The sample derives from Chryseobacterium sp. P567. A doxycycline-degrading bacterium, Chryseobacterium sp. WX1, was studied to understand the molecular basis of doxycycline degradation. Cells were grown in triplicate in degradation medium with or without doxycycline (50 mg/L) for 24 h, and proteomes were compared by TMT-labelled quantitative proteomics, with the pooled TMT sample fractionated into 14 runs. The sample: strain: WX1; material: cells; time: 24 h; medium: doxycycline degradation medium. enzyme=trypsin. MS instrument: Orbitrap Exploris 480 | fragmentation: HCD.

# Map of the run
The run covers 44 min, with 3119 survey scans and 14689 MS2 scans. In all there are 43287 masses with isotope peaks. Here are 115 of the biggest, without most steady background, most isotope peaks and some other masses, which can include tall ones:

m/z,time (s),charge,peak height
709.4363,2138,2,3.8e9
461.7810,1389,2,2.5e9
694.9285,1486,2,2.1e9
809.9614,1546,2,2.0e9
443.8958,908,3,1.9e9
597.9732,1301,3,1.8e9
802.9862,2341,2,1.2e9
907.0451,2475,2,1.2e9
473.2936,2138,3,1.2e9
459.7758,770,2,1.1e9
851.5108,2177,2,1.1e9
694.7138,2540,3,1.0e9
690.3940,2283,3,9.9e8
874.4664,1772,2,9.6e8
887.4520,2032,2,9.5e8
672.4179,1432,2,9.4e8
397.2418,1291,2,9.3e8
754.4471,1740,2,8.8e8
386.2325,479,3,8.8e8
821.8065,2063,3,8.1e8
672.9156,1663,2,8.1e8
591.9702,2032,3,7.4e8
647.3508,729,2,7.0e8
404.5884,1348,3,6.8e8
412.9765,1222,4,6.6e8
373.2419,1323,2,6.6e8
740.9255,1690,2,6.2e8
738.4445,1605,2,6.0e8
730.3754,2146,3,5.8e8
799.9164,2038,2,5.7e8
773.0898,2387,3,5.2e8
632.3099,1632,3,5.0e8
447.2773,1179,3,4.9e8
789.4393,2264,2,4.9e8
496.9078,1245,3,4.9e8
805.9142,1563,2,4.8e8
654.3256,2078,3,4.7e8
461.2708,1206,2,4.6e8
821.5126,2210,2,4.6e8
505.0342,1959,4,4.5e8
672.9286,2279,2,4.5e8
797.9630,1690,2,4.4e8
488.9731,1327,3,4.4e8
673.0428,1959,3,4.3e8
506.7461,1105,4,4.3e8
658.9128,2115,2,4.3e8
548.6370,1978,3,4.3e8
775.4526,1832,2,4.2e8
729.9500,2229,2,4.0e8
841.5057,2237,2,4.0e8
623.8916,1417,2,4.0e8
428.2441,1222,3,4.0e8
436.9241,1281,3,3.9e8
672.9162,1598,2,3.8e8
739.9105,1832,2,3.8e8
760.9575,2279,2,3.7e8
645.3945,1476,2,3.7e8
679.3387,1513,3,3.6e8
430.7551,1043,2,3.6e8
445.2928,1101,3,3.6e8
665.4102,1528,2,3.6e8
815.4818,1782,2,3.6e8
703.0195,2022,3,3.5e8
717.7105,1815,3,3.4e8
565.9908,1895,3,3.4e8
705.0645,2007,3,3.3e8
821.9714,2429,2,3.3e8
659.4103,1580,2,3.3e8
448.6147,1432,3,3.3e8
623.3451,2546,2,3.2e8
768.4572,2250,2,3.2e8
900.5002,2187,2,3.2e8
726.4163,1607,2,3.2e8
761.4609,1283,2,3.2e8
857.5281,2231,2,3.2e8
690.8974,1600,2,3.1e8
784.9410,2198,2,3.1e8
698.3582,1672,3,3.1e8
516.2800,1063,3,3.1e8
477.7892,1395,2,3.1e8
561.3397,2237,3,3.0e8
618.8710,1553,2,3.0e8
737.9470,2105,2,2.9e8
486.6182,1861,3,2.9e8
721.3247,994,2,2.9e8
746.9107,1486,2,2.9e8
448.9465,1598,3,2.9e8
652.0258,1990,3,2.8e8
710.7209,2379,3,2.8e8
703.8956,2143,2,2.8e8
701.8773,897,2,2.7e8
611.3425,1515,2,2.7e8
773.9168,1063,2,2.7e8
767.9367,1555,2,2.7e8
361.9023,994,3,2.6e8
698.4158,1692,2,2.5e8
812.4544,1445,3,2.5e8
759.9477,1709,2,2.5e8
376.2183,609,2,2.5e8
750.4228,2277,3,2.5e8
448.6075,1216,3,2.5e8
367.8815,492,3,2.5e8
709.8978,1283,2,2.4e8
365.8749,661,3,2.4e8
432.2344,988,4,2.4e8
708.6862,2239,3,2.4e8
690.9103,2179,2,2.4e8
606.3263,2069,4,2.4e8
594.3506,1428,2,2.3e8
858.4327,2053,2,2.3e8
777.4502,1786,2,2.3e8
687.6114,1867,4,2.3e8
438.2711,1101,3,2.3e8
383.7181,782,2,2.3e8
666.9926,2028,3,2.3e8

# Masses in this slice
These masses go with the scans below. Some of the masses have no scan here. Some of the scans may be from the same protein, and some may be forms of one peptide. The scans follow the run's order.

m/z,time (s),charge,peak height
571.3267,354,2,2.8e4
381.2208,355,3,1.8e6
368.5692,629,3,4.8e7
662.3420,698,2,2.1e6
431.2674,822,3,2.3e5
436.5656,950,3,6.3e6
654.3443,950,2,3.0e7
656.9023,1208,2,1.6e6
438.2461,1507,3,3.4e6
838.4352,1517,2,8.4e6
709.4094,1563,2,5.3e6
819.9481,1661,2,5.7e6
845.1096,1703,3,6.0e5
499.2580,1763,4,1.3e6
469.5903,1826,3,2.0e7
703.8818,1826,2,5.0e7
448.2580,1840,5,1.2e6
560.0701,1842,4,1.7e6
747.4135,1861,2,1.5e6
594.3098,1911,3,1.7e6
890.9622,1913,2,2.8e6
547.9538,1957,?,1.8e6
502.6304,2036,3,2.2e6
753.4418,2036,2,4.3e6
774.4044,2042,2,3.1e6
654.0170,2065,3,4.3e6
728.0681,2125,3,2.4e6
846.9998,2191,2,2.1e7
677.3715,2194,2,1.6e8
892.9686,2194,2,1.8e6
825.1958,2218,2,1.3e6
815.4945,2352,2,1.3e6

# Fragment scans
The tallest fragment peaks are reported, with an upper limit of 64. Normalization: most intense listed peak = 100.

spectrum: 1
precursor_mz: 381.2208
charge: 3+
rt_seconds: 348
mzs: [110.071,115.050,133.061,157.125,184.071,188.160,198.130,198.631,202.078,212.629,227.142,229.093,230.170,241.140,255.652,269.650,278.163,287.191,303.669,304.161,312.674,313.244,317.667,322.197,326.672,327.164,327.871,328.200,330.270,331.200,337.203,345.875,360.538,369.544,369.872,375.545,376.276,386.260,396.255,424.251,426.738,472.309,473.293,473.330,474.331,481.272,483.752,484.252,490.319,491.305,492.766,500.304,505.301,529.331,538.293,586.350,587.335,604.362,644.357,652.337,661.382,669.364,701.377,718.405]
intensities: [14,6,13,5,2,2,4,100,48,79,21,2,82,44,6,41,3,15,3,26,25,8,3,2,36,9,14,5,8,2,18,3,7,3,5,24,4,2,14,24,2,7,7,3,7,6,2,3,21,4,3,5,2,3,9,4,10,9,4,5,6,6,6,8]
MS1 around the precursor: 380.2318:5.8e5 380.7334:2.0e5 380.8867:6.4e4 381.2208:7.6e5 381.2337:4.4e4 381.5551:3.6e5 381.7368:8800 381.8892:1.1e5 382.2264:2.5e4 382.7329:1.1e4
Candidate sequences:
- (tmt)-GHGGNK(tmt)N [0.99]
Assignments:
  133.061 y1 +N
  490.319 y2 +K(tmt)
  604.362 y3 +N
  661.382 y4 +G
  718.405 y5 +G
  287.191 b1 +(tmt)-G
  424.251 b2 +H
  212.629 b2^2+
  481.272 b3 +G
  241.140 b3^2+
  538.293 b4 +G
  269.650 b4^2+
  652.337 b5 +N
  326.672 b5^2+
  505.301 b6^2+ +K(tmt)
  115.050 y1-H2O
  472.309 y2-H2O
  473.293 y2-NH3
  586.350 y3-H2O
  587.335 y3-NH3
  644.357 y4-NH3
  701.377 y5-NH3
  317.667 b5-H2O^2+
  396.255 a2
  375.545 precursor-NH3^3+
  229.093 internal GGN
  529.331 internal GNK(tmt)
  110.071 imm. H
  230.170 tag ion

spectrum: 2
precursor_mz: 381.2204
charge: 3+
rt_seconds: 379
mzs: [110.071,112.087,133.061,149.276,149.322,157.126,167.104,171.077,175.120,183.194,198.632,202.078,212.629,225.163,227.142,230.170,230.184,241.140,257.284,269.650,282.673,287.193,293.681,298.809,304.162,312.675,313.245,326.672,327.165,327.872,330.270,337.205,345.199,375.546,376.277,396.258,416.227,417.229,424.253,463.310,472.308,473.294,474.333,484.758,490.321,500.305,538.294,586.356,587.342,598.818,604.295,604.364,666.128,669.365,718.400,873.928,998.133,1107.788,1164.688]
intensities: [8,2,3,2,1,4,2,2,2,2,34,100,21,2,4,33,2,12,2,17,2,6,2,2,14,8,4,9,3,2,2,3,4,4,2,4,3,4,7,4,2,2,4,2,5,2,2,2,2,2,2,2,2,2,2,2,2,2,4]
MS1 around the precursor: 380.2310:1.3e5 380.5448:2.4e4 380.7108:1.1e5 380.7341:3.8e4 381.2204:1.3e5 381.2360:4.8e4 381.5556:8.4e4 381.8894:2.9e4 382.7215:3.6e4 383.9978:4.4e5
Same precursor as scan 1. The peaks in common include that scan's b3^2+, b4, b4^2+, b5^2+, y1, y2, y3 and y5.
Candidate sequences:
- (tmt)-GHGGNK(tmt)N [0.99]
Assignments:
  133.061 y1 +N
  490.321 y2 +K(tmt)
  604.364 y3 +N
  718.400 y5 +GG
  287.193 b1 +(tmt)-G
  424.253 b2 +H
  212.629 b2^2+
  241.140 b3^2+ +G
  538.294 b4 +G
  269.650 b4^2+
  326.672 b5^2+ +N
  472.308 y2-H2O
  473.294 y2-NH3
  586.356 y3-H2O
  396.258 a2
  375.546 precursor-NH3^3+
  110.071 imm. H
  230.170 tag ion

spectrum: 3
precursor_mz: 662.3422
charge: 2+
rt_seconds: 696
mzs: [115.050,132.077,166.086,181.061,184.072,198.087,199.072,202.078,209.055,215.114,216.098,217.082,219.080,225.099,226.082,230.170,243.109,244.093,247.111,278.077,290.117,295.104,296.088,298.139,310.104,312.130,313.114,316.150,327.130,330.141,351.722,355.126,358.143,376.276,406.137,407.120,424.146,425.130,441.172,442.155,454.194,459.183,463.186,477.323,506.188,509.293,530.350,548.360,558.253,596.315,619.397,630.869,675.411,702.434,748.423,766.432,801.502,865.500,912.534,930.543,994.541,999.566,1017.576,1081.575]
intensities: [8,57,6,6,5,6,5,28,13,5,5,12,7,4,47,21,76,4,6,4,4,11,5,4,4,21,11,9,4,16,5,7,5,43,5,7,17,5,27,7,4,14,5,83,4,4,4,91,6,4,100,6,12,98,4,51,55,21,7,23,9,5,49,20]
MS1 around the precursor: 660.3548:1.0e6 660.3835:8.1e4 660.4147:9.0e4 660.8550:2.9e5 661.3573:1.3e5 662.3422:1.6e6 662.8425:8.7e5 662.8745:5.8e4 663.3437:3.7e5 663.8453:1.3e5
Candidate sequences:
- NQSEVM(ox)AATK(tmt) [0.99]
Assignments:
  376.276 y1 +K(tmt)
  477.323 y2 +T
  548.360 y3 +A
  619.397 y4 +A
  766.432 y5 +M(ox)
  865.500 y6 +V
  994.541 y7 +E
  1081.575 y8 +S
  243.109 b2 +NQ
  330.141 b3 +S
  459.183 b4 +E
  558.253 b5 +V
  530.350 y3-H2O
  702.434 y5-CH4SO
  748.423 y5-H2O
  801.502 y6-CH4SO
  930.543 y7-CH4SO
  1017.576 y8-CH4SO
  596.315 y9-H2O^2+
  225.099 b2-H2O
  226.082 b2-NH3
  312.130 b3-H2O
  313.114 b3-NH3
  441.172 b4-H2O
  442.155 b4-NH3
  215.114 a2
  198.087 internal QS-H2O
  199.072 internal SE-H2O
  216.098 internal QS
  217.082 internal SE
  219.080 internal M(ox)A
  247.111 internal VM(ox)
  290.117 internal M(ox)AA
  298.139 internal SEV-H2O
  316.150 internal SEV
  463.186 internal SEVM(ox)
  230.170 tag ion

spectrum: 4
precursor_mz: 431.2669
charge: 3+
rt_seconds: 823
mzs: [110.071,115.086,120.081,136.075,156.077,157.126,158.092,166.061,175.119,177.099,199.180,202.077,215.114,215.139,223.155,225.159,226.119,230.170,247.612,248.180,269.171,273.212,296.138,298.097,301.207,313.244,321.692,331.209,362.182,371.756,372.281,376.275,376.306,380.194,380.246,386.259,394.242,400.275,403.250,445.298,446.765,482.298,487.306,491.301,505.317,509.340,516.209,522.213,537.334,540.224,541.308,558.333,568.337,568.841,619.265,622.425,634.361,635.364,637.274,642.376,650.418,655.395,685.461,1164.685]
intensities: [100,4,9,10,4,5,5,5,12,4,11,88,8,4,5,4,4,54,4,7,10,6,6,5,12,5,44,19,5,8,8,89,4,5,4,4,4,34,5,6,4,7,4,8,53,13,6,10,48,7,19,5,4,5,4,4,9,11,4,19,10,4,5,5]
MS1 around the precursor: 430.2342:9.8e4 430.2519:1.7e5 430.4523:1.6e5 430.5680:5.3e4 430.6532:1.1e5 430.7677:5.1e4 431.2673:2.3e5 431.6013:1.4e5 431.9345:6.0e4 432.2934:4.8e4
Candidate sequences:
- (tmt)-AVHIHEK(tmt) [0.99]
Assignments:
  376.275 y1 +K(tmt)
  505.317 y2 +E
  642.376 y3 +H
  321.692 y3^2+
  446.765 y5^2+ +HI
  301.207 b1 +(tmt)-A
  400.275 b2 +V
  537.334 b3 +H
  269.171 b3^2+
  650.418 b4 +I
  394.242 b5^2+ +H
  487.306 y2-H2O
  273.212 a1
  372.281 a2
  509.340 a3
  622.425 a4
  362.182 internal IHE-H2O
  380.194 internal IHE
  110.071 imm. H
  230.170 tag ion

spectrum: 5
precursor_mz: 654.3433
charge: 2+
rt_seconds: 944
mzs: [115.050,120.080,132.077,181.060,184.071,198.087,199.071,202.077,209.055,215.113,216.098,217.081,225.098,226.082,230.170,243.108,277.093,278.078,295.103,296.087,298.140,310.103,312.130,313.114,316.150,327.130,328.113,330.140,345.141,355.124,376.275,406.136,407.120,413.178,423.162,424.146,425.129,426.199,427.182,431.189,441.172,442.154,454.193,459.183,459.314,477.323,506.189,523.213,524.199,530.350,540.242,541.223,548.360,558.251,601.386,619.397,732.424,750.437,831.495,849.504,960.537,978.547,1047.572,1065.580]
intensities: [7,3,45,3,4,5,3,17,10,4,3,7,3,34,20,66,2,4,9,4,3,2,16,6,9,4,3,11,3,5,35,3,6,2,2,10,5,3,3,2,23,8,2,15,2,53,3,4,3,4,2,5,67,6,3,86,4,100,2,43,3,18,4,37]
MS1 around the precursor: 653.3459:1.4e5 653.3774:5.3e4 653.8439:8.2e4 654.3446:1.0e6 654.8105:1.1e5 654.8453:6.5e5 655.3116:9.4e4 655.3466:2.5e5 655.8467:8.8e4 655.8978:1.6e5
Relative to scan 3, the neutral mass is about 16.00 Da lighter. The peaks in common include that scan's b2, b3, b4, b5, y1, y2, y3 and y4. Shifted by that mass: that scan's y5 to 750.437, y6 to 849.504, y7 to 978.547, y8 to 1065.580.
Candidate sequences:
- NQSEVMAATK(tmt) [0.99]
Assignments:
  376.275 y1 +K(tmt)
  477.323 y2 +T
  548.360 y3 +A
  619.397 y4 +A
  750.437 y5 +M
  849.504 y6 +V
  978.547 y7 +E
  1065.580 y8 +S
  243.108 b2 +NQ
  330.140 b3 +S
  459.183 b4 +E
  558.251 b5 +V
  459.314 y2-H2O
  530.350 y3-H2O
  601.386 y4-H2O
  732.424 y5-H2O
  831.495 y6-H2O
  960.537 y7-H2O
  1047.572 y8-H2O
  225.098 b2-H2O
  226.082 b2-NH3
  312.130 b3-H2O
  313.114 b3-NH3
  441.172 b4-H2O
  442.154 b4-NH3
  540.242 b5-H2O
  541.223 b5-NH3
  215.113 a2
  431.189 a4
  198.087 internal QS-H2O
  199.071 internal SE-H2O
  216.098 internal QS
  217.081 internal SE
  298.140 internal SEV-H2O
  316.150 internal SEV
  327.130 internal QSE-H2O
  345.141 internal QSE
  230.170 tag ion

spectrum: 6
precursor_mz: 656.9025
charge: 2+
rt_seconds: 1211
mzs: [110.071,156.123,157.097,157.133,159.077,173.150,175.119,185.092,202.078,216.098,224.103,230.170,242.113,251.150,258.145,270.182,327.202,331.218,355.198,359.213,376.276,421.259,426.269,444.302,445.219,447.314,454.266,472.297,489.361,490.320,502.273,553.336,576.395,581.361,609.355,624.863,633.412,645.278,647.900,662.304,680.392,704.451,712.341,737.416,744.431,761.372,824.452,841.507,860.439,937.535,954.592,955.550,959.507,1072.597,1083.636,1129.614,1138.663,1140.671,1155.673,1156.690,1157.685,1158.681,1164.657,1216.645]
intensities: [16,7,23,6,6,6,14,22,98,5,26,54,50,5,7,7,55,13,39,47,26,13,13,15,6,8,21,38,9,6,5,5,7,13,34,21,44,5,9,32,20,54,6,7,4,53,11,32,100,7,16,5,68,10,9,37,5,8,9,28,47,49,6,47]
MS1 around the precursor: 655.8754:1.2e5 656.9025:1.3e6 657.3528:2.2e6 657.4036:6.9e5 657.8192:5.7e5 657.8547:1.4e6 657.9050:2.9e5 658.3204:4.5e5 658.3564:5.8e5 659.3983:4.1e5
Candidate sequences:
- (tmt)-ELHAGSLK(tmt) [0.99]
Assignments:
  376.276 y1 +K(tmt)
  489.361 y2 +L
  576.395 y3 +S
  633.412 y4 +G
  704.451 y5 +A
  841.507 y6 +H
  421.259 y6^2+
  954.592 y7 +L
  359.213 b1 +(tmt)-E
  472.297 b2 +L
  609.355 b3 +H
  680.392 b4 +A
  737.416 b5 +G
  824.452 b6 +S
  937.535 b7 +L
  331.218 a1
  444.302 a2
  581.361 a3
  647.900 precursor-H2O^2+
  216.098 internal AGS
  258.145 internal GSL
  110.071 imm. H
  230.170 tag ion

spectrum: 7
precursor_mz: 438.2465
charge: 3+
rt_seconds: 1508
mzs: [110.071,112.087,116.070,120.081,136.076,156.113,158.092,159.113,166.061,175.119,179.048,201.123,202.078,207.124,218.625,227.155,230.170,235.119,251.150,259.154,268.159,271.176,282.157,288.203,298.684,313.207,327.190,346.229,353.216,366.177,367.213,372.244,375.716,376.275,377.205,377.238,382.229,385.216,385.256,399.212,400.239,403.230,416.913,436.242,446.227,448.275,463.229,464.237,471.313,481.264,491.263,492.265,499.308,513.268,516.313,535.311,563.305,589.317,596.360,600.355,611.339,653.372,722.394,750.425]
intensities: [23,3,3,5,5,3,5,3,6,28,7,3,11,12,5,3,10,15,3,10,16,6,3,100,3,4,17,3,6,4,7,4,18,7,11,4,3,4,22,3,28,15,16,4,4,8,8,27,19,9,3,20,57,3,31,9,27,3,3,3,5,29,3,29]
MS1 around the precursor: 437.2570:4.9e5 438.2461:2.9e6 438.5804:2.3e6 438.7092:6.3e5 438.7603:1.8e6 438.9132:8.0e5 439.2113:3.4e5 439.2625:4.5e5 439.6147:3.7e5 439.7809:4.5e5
Candidate sequences:
- (tmt)-M(ox)SVPHLDLR [0.99]
Assignments:
  175.119 y1 +R
  288.203 y2 +L
  403.230 y3 +D
  516.313 y4 +L
  653.372 y5 +H
  327.190 y5^2+
  750.425 y6 +P
  375.716 y6^2+
  377.205 b1 +(tmt)-M(ox)
  464.237 b2 +S
  563.305 b3 +V
  399.212 b5^2+ +PH
  513.268 b7^2+ +LD
  158.092 y1-NH3
  271.176 y2-NH3
  385.216 y3-H2O
  400.239 b2-CH4SO
  446.227 b2-H2O
  499.308 b3-CH4SO
  596.360 b4-CH4SO
  436.242 a2
  535.311 a3
  416.913 precursor-CH4SO^3+
  207.124 internal PH-CO
  235.119 internal PH
  251.150 internal HL
  366.177 internal HLD
  463.229 internal PHLD
  110.071 imm. H
  112.087 imm. R-NH3
  230.170 tag ion

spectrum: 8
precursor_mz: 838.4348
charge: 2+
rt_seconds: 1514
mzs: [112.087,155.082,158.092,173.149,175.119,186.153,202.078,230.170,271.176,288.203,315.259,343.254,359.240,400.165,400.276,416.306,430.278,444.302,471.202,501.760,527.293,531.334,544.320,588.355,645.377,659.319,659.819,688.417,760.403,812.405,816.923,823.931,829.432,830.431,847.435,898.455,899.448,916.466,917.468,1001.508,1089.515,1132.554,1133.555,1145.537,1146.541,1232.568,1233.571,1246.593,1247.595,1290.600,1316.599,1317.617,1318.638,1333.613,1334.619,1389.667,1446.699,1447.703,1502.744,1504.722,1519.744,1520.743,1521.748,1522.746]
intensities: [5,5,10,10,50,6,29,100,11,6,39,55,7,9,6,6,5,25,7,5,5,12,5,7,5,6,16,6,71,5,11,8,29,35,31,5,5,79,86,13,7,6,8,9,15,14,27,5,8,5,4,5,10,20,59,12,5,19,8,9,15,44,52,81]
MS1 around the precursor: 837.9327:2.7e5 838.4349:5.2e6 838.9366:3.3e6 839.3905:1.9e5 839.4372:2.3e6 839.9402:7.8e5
Candidate sequences:
- (tmt)-LTSGGDSPGMNAALR [0.99]
Assignments:
  175.119 y1 +R
  288.203 y2 +L
  359.240 y3 +A
  430.278 y4 +A
  544.320 y5 +N
  829.432 y8 +PGM
  916.466 y9 +S
  1145.537 y12 +GGD
  1232.568 y13 +S
  1333.613 y14 +T
  343.254 b1 +(tmt)-L
  444.302 b2 +T
  531.334 b3 +S
  588.355 b4 +G
  645.377 b5 +G
  760.403 b6 +D
  847.435 b7 +S
  1001.508 b9 +PG
  1132.554 b10 +M
  1246.593 b11 +N
  158.092 y1-NH3
  271.176 y2-NH3
  527.293 y5-NH3
  812.405 y8-NH3
  898.455 y9-H2O
  899.448 y9-NH3
  1316.599 y14-NH3
  315.259 a1
  416.306 a2
  155.082 internal PG
  400.165 internal PGMN
  471.202 internal PGMNA
  112.087 imm. R-NH3
  230.170 tag ion
  917.468 y9 isotope
  1133.555 b10 isotope

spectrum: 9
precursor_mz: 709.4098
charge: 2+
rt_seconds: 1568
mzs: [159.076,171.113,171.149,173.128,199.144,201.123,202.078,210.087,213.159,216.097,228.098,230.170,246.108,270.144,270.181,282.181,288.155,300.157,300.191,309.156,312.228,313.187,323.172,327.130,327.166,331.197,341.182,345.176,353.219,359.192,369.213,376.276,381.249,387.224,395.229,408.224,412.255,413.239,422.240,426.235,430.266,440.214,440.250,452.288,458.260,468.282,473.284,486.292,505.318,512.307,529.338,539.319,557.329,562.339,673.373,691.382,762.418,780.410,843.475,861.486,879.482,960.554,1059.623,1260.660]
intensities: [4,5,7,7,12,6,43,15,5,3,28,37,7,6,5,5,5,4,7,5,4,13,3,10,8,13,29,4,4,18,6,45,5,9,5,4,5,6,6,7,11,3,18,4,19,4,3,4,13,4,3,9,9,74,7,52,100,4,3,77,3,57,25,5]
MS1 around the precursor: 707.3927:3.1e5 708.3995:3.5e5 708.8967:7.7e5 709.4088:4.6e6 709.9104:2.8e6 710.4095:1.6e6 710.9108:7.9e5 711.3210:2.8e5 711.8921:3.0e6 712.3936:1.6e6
Candidate sequences:
- ASSIVVVAEGEK(tmt) [0.99]
Assignments:
  376.276 y1 +K(tmt)
  505.318 y2 +E
  562.339 y3 +G
  691.382 y4 +E
  762.418 y5 +A
  861.486 y6 +V
  960.554 y7 +V
  1059.623 y8 +V
  159.076 b2 +AS
  246.108 b3 +S
  359.192 b4 +I
  458.260 b5 +V
  557.329 b6 +V
  673.373 y4-H2O
  843.475 y6-H2O
  422.240 y6-H2O^2+
  228.098 b3-H2O
  341.182 b4-H2O
  440.250 b5-H2O
  539.319 b6-H2O
  331.197 a4
  430.266 a5
  529.338 a6
  171.113 internal VA
  171.149 internal VV-CO
  173.128 internal SI-CO
  199.144 internal VV
  201.123 internal SI
  213.159 internal IV
  270.144 internal SSI-H2O
  270.181 internal VVA
  282.181 internal SIV-H2O
  288.155 internal SSI
  300.157 internal VAE
  300.191 internal SIV
  312.228 internal IVV
  387.224 internal SSIV
  230.170 tag ion

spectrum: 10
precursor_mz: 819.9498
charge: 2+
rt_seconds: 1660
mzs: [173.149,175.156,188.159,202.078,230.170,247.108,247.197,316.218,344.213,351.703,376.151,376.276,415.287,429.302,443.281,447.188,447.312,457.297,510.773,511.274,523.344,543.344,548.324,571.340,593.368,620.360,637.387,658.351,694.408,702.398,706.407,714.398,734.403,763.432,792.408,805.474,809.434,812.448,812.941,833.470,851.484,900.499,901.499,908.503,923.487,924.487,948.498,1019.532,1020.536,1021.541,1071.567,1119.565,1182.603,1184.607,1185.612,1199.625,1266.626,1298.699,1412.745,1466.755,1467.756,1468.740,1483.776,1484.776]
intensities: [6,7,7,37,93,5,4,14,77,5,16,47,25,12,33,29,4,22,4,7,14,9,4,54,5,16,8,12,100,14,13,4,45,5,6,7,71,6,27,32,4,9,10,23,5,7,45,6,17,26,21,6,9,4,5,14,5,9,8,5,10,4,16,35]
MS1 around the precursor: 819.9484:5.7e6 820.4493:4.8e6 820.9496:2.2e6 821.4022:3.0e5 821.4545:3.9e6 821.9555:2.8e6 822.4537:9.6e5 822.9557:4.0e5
Candidate sequences:
- (tmt)-NIYPPNYGDK(tmt) [0.98]
Assignments:
  376.276 y1 +K(tmt)
  548.324 y3 +GD
  1019.532 y7
  1182.603 y8 +Y
  344.213 b1 +(tmt)-N
  457.297 b2 +I
  620.360 b3 +Y
  316.218 a1
  429.302 a2
  230.170 tag ion

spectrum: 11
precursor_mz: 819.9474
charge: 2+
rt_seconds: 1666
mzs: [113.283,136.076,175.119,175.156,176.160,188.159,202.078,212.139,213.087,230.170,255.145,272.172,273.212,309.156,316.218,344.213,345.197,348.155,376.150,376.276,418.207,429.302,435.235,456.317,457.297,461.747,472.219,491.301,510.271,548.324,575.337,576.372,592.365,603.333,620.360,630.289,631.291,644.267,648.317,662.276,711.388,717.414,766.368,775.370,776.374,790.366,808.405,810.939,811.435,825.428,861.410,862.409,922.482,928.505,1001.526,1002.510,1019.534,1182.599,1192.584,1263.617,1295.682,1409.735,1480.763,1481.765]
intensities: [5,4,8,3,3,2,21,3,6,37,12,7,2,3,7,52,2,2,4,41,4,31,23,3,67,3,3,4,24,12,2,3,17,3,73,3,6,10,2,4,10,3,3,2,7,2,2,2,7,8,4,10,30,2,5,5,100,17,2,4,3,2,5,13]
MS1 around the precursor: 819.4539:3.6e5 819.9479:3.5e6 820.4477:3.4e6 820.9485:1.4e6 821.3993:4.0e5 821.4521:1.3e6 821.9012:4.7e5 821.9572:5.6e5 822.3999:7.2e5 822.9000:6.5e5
Same precursor as scan 10 and at about the same time. Shared peaks include that scan's b1, b2, b3, y1, y3, y7 and y8.
Candidate sequences:
- (tmt)-NIYPPNYGDK(tmt) [0.99]
Assignments:
  376.276 y1 +K(tmt)
  491.301 y2 +D
  548.324 y3 +G
  711.388 y4 +Y
  825.428 y5 +N
  922.482 y6 +P
  461.747 y6^2+
  1019.534 y7 +P
  510.271 y7^2+
  1182.599 y8 +Y
  1295.682 y9 +I
  344.213 b1 +(tmt)-N
  457.297 b2 +I
  620.360 b3 +Y
  717.414 b4 +P
  928.505 b6 +PN
  1263.617 b9 +YGD
  808.405 y5-NH3
  1001.526 y7-H2O
  1002.510 y7-NH3
  603.333 b3-NH3
  316.218 a1
  429.302 a2
  592.365 a3
  810.939 precursor-H2O^2+
  811.435 precursor-NH3^2+
  309.156 internal PPN
  472.219 internal YPPN
  644.267 internal PPNYGD
  136.076 imm. Y
  230.170 tag ion

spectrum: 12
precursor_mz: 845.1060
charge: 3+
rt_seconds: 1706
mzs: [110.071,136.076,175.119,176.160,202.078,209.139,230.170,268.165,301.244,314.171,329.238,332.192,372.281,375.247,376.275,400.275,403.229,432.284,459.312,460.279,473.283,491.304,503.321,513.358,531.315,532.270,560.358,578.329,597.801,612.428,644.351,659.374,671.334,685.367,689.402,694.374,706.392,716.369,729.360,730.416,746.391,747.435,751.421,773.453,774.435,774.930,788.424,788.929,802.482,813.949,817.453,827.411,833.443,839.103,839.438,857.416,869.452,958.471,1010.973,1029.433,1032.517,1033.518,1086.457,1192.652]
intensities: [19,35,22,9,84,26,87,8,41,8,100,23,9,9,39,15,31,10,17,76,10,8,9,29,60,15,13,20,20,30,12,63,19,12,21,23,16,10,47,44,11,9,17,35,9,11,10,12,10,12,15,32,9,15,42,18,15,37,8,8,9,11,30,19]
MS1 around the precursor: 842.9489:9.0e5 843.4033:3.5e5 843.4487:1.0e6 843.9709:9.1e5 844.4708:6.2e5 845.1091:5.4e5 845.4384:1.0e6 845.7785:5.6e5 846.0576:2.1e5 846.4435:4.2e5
Candidate sequences:
- (tmt)-GLIVHAAADDFHTQPTGNAGGRV [0.55]
- something else [0.45]
Assignments:
  597.801 y12^2+
  671.334 y13^2+ +F
  1010.973 y20^2+
  400.275 b2 +(tmt)-GL
  513.358 b3 +I
  612.428 b4 +V
  375.247 b5^2+ +H
  1192.652 b10
  372.281 a2
  839.103 precursor-H2O^3+
  839.438 precursor-NH3^3+
  110.071 imm. H
  230.170 tag ion

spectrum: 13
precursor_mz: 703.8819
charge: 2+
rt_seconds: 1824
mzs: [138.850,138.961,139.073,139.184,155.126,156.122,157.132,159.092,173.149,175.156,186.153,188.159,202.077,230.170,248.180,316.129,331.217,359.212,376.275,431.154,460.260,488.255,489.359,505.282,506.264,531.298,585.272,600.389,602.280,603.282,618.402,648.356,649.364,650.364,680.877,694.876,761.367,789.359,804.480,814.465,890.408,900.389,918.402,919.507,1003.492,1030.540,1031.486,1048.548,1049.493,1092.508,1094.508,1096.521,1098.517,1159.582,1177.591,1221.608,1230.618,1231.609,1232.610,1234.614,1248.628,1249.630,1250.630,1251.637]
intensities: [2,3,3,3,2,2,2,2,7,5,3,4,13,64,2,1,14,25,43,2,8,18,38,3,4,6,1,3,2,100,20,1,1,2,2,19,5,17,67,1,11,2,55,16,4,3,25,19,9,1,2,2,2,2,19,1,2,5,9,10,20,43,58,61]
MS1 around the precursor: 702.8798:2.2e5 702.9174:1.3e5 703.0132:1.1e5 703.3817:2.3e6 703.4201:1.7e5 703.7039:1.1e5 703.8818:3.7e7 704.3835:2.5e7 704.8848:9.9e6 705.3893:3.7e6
Candidate sequences:
- (tmt)-EEDWELK(tmt) [0.99]
Assignments:
  376.275 y1 +K(tmt)
  489.359 y2 +L
  618.402 y3 +E
  804.480 y4 +W
  919.507 y5 +D
  460.260 y5^2+
  1048.548 y6 +E
  359.212 b1 +(tmt)-E
  488.255 b2 +E
  603.282 b3 +D
  789.359 b4 +W
  918.402 b5 +E
  1031.486 b6 +L
  600.389 y3-H2O
  1030.540 y6-H2O
  585.272 b3-H2O
  900.389 b5-H2O
  331.217 a1
  761.367 a4
  890.408 a5
  1003.492 a6
  694.876 precursor-H2O^2+
  316.129 internal WE
  431.154 internal EDW
  159.092 imm. W
  230.170 tag ion

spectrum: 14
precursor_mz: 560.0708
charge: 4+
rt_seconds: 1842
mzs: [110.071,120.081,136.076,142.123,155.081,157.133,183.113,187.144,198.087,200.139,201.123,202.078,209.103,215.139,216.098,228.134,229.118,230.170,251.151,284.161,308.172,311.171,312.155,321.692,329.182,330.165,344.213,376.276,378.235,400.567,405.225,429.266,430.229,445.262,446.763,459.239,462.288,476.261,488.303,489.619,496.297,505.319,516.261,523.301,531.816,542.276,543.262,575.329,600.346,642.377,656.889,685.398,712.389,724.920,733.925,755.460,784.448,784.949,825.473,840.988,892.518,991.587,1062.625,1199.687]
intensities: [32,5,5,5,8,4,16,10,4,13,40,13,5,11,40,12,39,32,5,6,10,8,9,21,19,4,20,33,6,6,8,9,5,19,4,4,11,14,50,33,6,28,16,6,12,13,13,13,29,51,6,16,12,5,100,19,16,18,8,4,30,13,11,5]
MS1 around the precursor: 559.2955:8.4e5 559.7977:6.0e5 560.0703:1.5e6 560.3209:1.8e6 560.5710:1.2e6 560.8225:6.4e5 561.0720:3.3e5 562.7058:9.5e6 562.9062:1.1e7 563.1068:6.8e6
Compared with scan 4, this peptide measures about 945.48 Da heavier. Recurring here: that scan's y1, y2, y3, y3^2+ and y5^2+.
Candidate sequences:
- LDITNLTPGIHAVHIHEK(tmt) [0.98]
Assignments:
  376.276 y1 +K(tmt)
  505.319 y2 +E
  642.377 y3 +H
  321.692 y3^2+
  755.460 y4 +I
  378.235 y4^2+
  892.518 y5 +H
  446.763 y5^2+
  991.587 y6 +V
  496.297 y6^2+
  1062.625 y7 +A
  531.816 y7^2+
  1199.687 y8 +H
  600.346 y8^2+
  400.567 y8^3+
  656.889 y9^2+ +I
  685.398 y10^2+ +G
  733.925 y11^2+ +P
  489.619 y11^3+
  784.448 y12^2+ +T
  523.301 y12^3+
  840.988 y13^2+ +L
  229.118 b2 +LD
  724.920 y11-H2O^2+
  201.123 a2
  155.081 internal PG
  187.144 internal IT-CO
  198.087 internal TN-H2O
  200.139 internal NL-CO
  209.103 internal HA
  215.139 internal IT
  216.098 internal TN
  228.134 internal NL
  251.151 internal IH
  308.172 internal GIH
  311.171 internal ITN-H2O
  312.155 internal DIT-H2O
  329.182 internal ITN
  330.165 internal DIT
  405.225 internal PGIH
  430.229 internal TNLT
  476.261 internal PGIHA
  575.329 internal PGIHAV
  110.071 imm. H
  230.170 tag ion
  784.949 y12^2+ isotope

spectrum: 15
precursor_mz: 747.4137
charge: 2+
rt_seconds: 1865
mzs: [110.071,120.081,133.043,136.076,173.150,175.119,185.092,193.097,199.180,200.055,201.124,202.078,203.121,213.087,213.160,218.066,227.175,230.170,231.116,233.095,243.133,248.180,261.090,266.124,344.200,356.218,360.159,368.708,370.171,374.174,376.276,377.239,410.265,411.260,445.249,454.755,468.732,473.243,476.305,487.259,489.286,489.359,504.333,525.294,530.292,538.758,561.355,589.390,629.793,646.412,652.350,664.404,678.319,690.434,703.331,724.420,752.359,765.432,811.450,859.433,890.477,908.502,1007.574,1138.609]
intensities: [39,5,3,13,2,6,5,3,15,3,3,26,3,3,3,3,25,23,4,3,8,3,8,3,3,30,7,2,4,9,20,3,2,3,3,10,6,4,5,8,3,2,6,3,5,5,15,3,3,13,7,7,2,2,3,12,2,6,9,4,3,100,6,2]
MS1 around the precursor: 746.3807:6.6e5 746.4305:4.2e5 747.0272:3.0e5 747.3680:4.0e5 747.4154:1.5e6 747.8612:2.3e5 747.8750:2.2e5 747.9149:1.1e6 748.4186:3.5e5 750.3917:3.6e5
Candidate sequences:
- LLEMVPSYGQK(tmt) [0.99]
Assignments:
  376.276 y1 +K(tmt)
  504.333 y2 +Q
  561.355 y3 +G
  724.420 y4 +Y
  811.450 y5 +S
  908.502 y6 +P
  454.755 y6^2+
  1007.574 y7 +V
  1138.609 y8 +M
  227.175 b2 +LL
  356.218 b3 +E
  487.259 b4 +M
  199.180 a2
  185.092 internal PS
  203.121 internal MV-CO
  231.116 internal MV
  233.095 internal EM-CO
  243.133 internal LE
  261.090 internal EM
  360.159 internal EMV
  374.174 internal LEM
  473.243 internal LEMV
  136.076 imm. Y
  230.170 tag ion

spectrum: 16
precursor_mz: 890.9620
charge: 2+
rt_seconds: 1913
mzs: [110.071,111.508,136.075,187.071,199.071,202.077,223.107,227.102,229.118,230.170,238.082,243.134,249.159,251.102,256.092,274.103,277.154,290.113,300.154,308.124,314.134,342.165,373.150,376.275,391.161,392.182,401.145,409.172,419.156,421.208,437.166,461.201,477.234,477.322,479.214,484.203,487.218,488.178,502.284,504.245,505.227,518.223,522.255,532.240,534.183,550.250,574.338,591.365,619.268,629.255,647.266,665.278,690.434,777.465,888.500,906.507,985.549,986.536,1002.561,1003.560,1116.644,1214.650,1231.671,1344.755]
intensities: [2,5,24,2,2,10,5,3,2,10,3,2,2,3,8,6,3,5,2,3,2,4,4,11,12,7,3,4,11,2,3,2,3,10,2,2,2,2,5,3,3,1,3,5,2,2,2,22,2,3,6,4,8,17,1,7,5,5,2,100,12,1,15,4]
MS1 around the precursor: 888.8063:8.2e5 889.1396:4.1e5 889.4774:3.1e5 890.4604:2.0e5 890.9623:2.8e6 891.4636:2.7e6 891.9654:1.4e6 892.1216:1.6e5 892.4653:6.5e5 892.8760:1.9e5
Candidate sequences:
- EGSYLDLPESVNTK(tmt) [0.99]
Assignments:
  376.275 y1 +K(tmt)
  477.322 y2 +T
  591.365 y3 +N
  690.434 y4 +V
  777.465 y5 +S
  906.507 y6 +E
  1003.560 y7 +P
  502.284 y7^2+
  1116.644 y8 +L
  1231.671 y9 +D
  1344.755 y10 +L
  187.071 b2 +EG
  274.103 b3 +S
  437.166 b4 +Y
  550.250 b5 +L
  665.278 b6 +D
  574.338 y3-NH3
  888.500 y6-H2O
  985.549 y7-H2O
  986.536 y7-NH3
  1214.650 y9-NH3
  256.092 b3-H2O
  419.156 b4-H2O
  532.240 b5-H2O
  647.266 b6-H2O
  409.172 a4
  522.255 a5
  223.107 internal SY-CO
  227.102 internal PE
  229.118 internal LD
  249.159 internal YL-CO
  251.102 internal SY
  277.154 internal YL
  290.113 internal GSY-H2O
  308.124 internal GSY
  314.134 internal PES
  392.182 internal YLD
  421.208 internal GSYL
  479.214 internal SYLD
  136.075 imm. Y
  230.170 tag ion

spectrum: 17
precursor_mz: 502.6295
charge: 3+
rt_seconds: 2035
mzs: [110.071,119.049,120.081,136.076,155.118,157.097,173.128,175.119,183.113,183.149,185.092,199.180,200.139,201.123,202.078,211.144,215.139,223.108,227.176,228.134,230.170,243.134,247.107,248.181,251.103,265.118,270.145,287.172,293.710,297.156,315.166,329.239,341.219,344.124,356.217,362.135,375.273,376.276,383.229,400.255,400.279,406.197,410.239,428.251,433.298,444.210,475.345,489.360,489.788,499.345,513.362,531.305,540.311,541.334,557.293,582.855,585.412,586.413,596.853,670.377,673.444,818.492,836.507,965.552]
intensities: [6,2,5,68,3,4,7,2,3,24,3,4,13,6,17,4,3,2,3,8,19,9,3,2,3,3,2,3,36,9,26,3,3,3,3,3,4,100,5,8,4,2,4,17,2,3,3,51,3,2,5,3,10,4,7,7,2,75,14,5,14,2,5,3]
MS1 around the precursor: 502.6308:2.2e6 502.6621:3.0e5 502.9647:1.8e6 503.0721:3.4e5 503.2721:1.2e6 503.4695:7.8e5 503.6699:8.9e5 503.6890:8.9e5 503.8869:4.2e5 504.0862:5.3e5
Candidate sequences:
- LSNIIEYSPIK(tmt) [0.99]
Assignments:
  376.276 y1 +K(tmt)
  489.360 y2 +I
  586.413 y3 +P
  293.710 y3^2+
  673.444 y4 +S
  836.507 y5 +Y
  965.552 y6 +E
  201.123 b2 +LS
  315.166 b3 +N
  428.251 b4 +I
  541.334 b5 +I
  670.377 b6 +E
  818.492 y5-H2O
  531.305 y7-NH3^2+
  183.113 b2-H2O
  297.156 b3-H2O
  410.239 b4-H2O
  173.128 a2
  287.172 a3
  400.255 a4
  157.097 internal SP-CO
  183.149 internal PI-CO
  185.092 internal SP
  199.180 internal II-CO
  200.139 internal NI-CO
  211.144 internal PI
  215.139 internal IE-CO
  223.108 internal YS-CO
  227.176 internal II
  228.134 internal NI
  243.134 internal IE
  251.103 internal YS
  341.219 internal NII
  356.217 internal IIE
  406.197 internal IEY
  136.076 imm. Y
  230.170 tag ion

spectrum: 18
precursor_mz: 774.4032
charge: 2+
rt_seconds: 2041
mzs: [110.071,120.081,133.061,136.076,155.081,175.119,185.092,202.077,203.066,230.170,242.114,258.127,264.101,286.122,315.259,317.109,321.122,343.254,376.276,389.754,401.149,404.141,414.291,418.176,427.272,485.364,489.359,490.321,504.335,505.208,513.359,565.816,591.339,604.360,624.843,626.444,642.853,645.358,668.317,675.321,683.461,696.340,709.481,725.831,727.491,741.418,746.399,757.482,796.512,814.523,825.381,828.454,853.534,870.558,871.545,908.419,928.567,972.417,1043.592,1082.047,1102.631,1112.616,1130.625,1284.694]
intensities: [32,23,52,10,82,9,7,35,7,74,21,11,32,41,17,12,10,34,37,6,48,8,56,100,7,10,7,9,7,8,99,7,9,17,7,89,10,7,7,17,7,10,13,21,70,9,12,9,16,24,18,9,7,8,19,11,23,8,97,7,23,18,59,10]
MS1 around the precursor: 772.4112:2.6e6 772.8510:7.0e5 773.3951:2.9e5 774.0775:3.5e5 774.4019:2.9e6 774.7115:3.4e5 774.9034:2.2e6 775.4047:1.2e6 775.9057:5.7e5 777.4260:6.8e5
Candidate sequences:
- (tmt)-IAVLTSGGDSPGMN [0.99]
Assignments:
  133.061 y1 +N
  264.101 y2 +M
  321.122 y3 +G
  418.176 y4 +P
  505.208 y5 +S
  343.254 b1 +(tmt)-I
  414.291 b2 +A
  513.359 b3 +V
  626.444 b4 +L
  727.491 b5 +T
  814.523 b6 +S
  871.545 b7 +G
  928.567 b8 +G
  1043.592 b9 +D
  1130.625 b10 +S
  1284.694 b12 +PG
  401.149 y4-NH3
  709.481 b5-H2O
  796.512 b6-H2O
  853.534 b7-H2O
  1112.616 b10-H2O
  315.259 a1
  485.364 a3
  1102.631 a10
  155.081 internal PG
  185.092 internal SP
  203.066 internal DS
  242.114 internal SPG
  286.122 internal PGM
  317.109 internal SGGD
  230.170 tag ion

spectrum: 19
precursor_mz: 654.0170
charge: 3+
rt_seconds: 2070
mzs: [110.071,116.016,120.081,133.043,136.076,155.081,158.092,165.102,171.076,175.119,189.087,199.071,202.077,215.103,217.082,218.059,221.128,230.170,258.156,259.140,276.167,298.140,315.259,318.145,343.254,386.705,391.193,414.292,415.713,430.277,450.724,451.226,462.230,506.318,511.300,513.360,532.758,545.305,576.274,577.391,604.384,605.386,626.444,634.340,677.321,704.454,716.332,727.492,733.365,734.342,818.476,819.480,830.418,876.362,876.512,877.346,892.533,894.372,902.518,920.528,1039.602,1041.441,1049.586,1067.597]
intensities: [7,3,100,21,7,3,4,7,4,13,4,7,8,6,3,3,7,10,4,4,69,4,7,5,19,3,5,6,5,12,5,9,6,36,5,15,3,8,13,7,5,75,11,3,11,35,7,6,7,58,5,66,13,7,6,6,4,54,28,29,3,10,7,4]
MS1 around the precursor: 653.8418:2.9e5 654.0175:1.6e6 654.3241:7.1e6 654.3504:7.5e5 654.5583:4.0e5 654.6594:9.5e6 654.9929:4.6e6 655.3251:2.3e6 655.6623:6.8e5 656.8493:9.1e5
Relative to scan 8, this peptide measures about 284.17 Da heavier. Recurring here: that scan's b1, y1 and y4.
Candidate sequences:
- (tmt)-IAVLTSGGDSPGMN(deam)AALR [0.90]
Assignments:
  175.119 y1 +R
  430.277 y4 +AAL
  545.305 y5 +N(deam)
  733.365 y7 +GM
  830.418 y8 +P
  415.713 y8^2+
  343.254 b1 +(tmt)-I
  414.292 b2 +A
  513.360 b3 +V
  626.444 b4 +L
  727.492 b5 +T
  158.092 y1-NH3
  315.259 a1
  230.170 tag ion

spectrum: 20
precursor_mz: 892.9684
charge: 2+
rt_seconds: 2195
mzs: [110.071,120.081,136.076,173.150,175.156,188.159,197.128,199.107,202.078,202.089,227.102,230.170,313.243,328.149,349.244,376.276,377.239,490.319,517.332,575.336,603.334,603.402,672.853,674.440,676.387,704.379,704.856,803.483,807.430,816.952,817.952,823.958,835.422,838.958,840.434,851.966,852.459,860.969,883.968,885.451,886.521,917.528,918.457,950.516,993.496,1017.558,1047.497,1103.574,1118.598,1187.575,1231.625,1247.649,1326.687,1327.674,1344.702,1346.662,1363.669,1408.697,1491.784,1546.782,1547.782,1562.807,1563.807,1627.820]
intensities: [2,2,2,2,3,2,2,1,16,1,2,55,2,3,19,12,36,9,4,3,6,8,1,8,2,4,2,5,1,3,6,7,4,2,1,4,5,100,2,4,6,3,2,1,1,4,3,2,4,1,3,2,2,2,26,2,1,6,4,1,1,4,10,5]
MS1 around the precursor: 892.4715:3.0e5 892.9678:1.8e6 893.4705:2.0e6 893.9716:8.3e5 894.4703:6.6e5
Candidate sequences:
- (tmt)-FPETMM(ox)EALNK(tmt) [0.99]
Assignments:
  376.276 y1 +K(tmt)
  490.319 y2 +N
  603.402 y3 +L
  674.440 y4 +A
  803.483 y5 +E
  950.516 y6 +M(ox)
  1408.697 y10
  704.856 y10^2+
  377.239 b1 +(tmt)-F
  603.334 b3 +PE
  704.379 b4 +T
  835.422 b5 +M
  886.521 y6-CH4SO
  1017.558 y7-CH4SO
  1247.649 y9-CH4SO
  1344.702 y10-CH4SO
  672.853 y10-CH4SO^2+
  918.457 b6-CH4SO
  1047.497 b7-CH4SO
  1231.625 b9-CH4SO
  349.244 a1
  575.336 a3
  676.387 a4
  807.430 a5
  860.969 precursor-CH4SO^2+
  883.968 precursor-H2O^2+
  328.149 internal PET
  120.081 imm. F
  230.170 tag ion

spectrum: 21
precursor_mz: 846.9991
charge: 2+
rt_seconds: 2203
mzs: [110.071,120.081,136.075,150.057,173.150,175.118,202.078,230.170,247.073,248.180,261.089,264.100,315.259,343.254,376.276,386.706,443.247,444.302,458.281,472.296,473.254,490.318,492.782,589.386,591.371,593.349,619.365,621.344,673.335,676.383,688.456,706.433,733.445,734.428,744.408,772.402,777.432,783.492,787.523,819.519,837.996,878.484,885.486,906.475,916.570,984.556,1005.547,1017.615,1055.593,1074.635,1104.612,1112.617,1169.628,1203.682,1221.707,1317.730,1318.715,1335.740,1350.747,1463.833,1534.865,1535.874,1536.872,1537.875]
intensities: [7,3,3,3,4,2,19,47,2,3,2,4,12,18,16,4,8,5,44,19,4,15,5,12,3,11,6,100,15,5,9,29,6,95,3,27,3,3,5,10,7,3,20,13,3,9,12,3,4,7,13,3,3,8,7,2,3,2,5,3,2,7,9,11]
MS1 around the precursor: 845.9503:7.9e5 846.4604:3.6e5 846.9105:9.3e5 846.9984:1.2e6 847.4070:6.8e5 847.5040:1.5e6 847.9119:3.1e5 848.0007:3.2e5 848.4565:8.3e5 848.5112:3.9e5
Candidate sequences:
- (tmt)-LEFGTEVVVNK(tmt) [0.99]
Assignments:
  376.276 y1 +K(tmt)
  490.318 y2 +N
  589.386 y3 +V
  688.456 y4 +V
  787.523 y5 +V
  916.570 y6 +E
  1017.615 y7 +T
  1074.635 y8 +G
  1221.707 y9 +F
  1350.747 y10 +E
  343.254 b1 +(tmt)-L
  472.296 b2 +E
  619.365 b3 +F
  676.383 b4 +G
  777.432 b5 +T
  906.475 b6 +E
  1005.547 b7 +V
  1104.612 b8 +V
  1203.682 b9 +V
  1317.730 b10 +N
  315.259 a1
  444.302 a2
  591.371 a3
  878.484 a6
  837.996 precursor-H2O^2+
  120.081 imm. F
  230.170 tag ion

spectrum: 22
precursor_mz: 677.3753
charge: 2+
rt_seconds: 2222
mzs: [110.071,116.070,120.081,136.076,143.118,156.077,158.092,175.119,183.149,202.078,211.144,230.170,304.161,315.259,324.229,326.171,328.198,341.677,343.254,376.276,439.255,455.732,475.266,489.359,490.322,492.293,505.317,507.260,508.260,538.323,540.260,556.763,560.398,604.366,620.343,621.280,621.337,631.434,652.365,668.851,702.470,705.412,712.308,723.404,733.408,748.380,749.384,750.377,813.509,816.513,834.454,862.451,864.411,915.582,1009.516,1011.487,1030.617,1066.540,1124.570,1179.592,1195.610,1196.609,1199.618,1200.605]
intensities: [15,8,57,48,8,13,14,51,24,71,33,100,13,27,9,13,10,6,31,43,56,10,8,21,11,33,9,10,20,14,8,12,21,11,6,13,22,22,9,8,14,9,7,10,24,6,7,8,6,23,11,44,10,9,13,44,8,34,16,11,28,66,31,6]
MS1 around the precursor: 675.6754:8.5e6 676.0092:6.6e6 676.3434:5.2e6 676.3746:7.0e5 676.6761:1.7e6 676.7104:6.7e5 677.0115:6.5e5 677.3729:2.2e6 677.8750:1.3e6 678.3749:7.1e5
Candidate sequences:
- (tmt)-IFNEEFGIR [0.90]
Assignments:
  175.119 y1 +R
  492.293 y4 +FGI
  621.337 y5 +E
  750.377 y6 +E
  1011.487 y8 +FN
  343.254 b1 +(tmt)-I
  490.322 b2 +F
  604.366 b3 +N
  733.408 b4 +E
  862.451 b5 +E
  1009.516 b6 +F
  1066.540 b7 +G
  158.092 y1-NH3
  328.198 y3-NH3
  475.266 y4-NH3
  315.259 a1
  705.412 a4
  834.454 a5
  120.081 imm. F
  230.170 tag ion

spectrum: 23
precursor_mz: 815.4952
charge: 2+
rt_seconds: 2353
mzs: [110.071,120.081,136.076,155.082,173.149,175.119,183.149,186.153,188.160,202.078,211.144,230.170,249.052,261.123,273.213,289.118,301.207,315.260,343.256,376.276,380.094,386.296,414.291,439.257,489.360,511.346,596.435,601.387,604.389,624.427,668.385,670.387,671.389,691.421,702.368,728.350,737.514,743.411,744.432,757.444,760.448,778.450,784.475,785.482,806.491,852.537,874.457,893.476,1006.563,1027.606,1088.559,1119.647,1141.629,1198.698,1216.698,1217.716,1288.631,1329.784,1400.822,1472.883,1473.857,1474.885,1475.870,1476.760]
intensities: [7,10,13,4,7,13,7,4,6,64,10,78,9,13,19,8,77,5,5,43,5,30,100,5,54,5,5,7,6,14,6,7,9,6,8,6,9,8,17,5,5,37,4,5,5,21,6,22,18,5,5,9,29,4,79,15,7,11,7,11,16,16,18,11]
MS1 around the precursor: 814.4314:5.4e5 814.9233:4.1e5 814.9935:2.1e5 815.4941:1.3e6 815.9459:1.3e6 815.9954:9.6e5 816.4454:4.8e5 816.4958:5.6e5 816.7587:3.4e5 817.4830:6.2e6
Candidate sequences:
- (tmt)-ALPLLDSSDIK(tmt) [0.99]
Assignments:
  376.276 y1 +K(tmt)
  489.360 y2 +I
  604.389 y3 +D
  691.421 y4 +S
  778.450 y5 +S
  893.476 y6 +D
  1006.563 y7 +L
  1119.647 y8 +L
  1216.698 y9 +P
  1329.784 y10 +L
  301.207 b1 +(tmt)-A
  414.291 b2 +L
  511.346 b3 +P
  624.427 b4 +L
  737.514 b5 +L
  852.537 b6 +D
  1141.629 b9 +SSD
  1198.698 y9-H2O
  273.213 a1
  386.296 a2
  596.435 a4
  806.491 precursor-H2O^2+
  183.149 internal LP-CO
  211.144 internal LP
  439.257 internal PLLD
  230.170 tag ion

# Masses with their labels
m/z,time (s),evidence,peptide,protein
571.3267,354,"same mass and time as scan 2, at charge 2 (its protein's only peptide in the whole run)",(tmt)-GHGGNK(tmt)N,rpsS (rests on one peptide)
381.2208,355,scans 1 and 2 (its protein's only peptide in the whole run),(tmt)-GHGGNK(tmt)N,rpsS (rests on one peptide)
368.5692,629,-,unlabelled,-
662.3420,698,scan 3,NQSEVM(ox)AATK(tmt),mqo
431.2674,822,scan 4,(tmt)-AVHIHEK(tmt),Superoxide dismutase family protein (A0A411DS59)
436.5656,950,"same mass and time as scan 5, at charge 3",NQSEVMAATK(tmt),mqo
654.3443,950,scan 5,NQSEVMAATK(tmt),mqo
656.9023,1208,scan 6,(tmt)-ELHAGSLK(tmt),3'-phosphoesterase (A0A411DI19)
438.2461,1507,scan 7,(tmt)-M(ox)SVPHLDLR,mqo
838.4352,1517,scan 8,(tmt)-LTSGGDSPGMNAALR,pfkA
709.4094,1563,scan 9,ASSIVVVAEGEK(tmt),pfkA
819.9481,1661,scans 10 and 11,(tmt)-NIYPPNYGDK(tmt),dnaG
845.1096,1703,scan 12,(tmt)-GLIVHAAADDFHTQPTGNAGGRV (uncertain),"Superoxide dismutase family protein (A0A411DS59), if the peptide is right"
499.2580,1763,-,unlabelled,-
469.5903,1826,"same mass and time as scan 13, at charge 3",(tmt)-EEDWELK(tmt),mqo
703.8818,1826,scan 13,(tmt)-EEDWELK(tmt),mqo
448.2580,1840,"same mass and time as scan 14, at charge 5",LDITNLTPGIHAVHIHEK(tmt),Superoxide dismutase family protein (A0A411DS59)
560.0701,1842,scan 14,LDITNLTPGIHAVHIHEK(tmt),Superoxide dismutase family protein (A0A411DS59)
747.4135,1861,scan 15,LLEMVPSYGQK(tmt),mqo
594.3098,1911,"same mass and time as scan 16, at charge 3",EGSYLDLPESVNTK(tmt),mqo
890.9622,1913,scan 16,EGSYLDLPESVNTK(tmt),mqo
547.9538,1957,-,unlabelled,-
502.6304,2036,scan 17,LSNIIEYSPIK(tmt),dnaG
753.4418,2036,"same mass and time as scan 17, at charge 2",LSNIIEYSPIK(tmt),dnaG
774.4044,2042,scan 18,(tmt)-IAVLTSGGDSPGMN,pfkA
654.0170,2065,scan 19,(tmt)-IAVLTSGGDSPGMN(deam)AALR,pfkA
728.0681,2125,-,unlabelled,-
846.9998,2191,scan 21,(tmt)-LEFGTEVVVNK(tmt),mqo
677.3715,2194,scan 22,(tmt)-IFNEEFGIR,pfkA
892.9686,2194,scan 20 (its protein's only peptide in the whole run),(tmt)-FPETMM(ox)EALNK(tmt),fabH (rests on one peptide)
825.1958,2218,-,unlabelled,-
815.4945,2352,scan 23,(tmt)-ALPLLDSSDIK(tmt),mqo

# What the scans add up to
- Scans 3, 5, 7, 13, 15, 16, 21 and 23: 7 peptides of Probable malate:quinone oxidoreductase (mqo, A0A411DPT8, Chryseobacterium indologenes). These scans cover residues 172-181, 254-264, 305-313, 336-349, 392-398, 417-427 and 468-478 of its 501 residues.
- Scans 4 and 14: 2 peptides of Superoxide dismutase family protein (EU348_19070, A0A411DS59, Chryseobacterium indologenes). These scans cover residues 52-69 of its 167 residues. Scan 12 may belong here too.
- Scans 8, 9, 18, 19 and 22: 5 peptides of ATP-dependent 6-phosphofructokinase (pfkA, A0A1Z3W4I4, Chryseobacterium indologenes). These scans cover residues 9-26, 116-124 and 220-231 of its 328 residues.
- Scans 10, 11 and 17: 2 peptides of DNA primase (dnaG, A0A411DQK6, Chryseobacterium indologenes). These scans cover residues 580-589 and 645-655 of its 663 residues.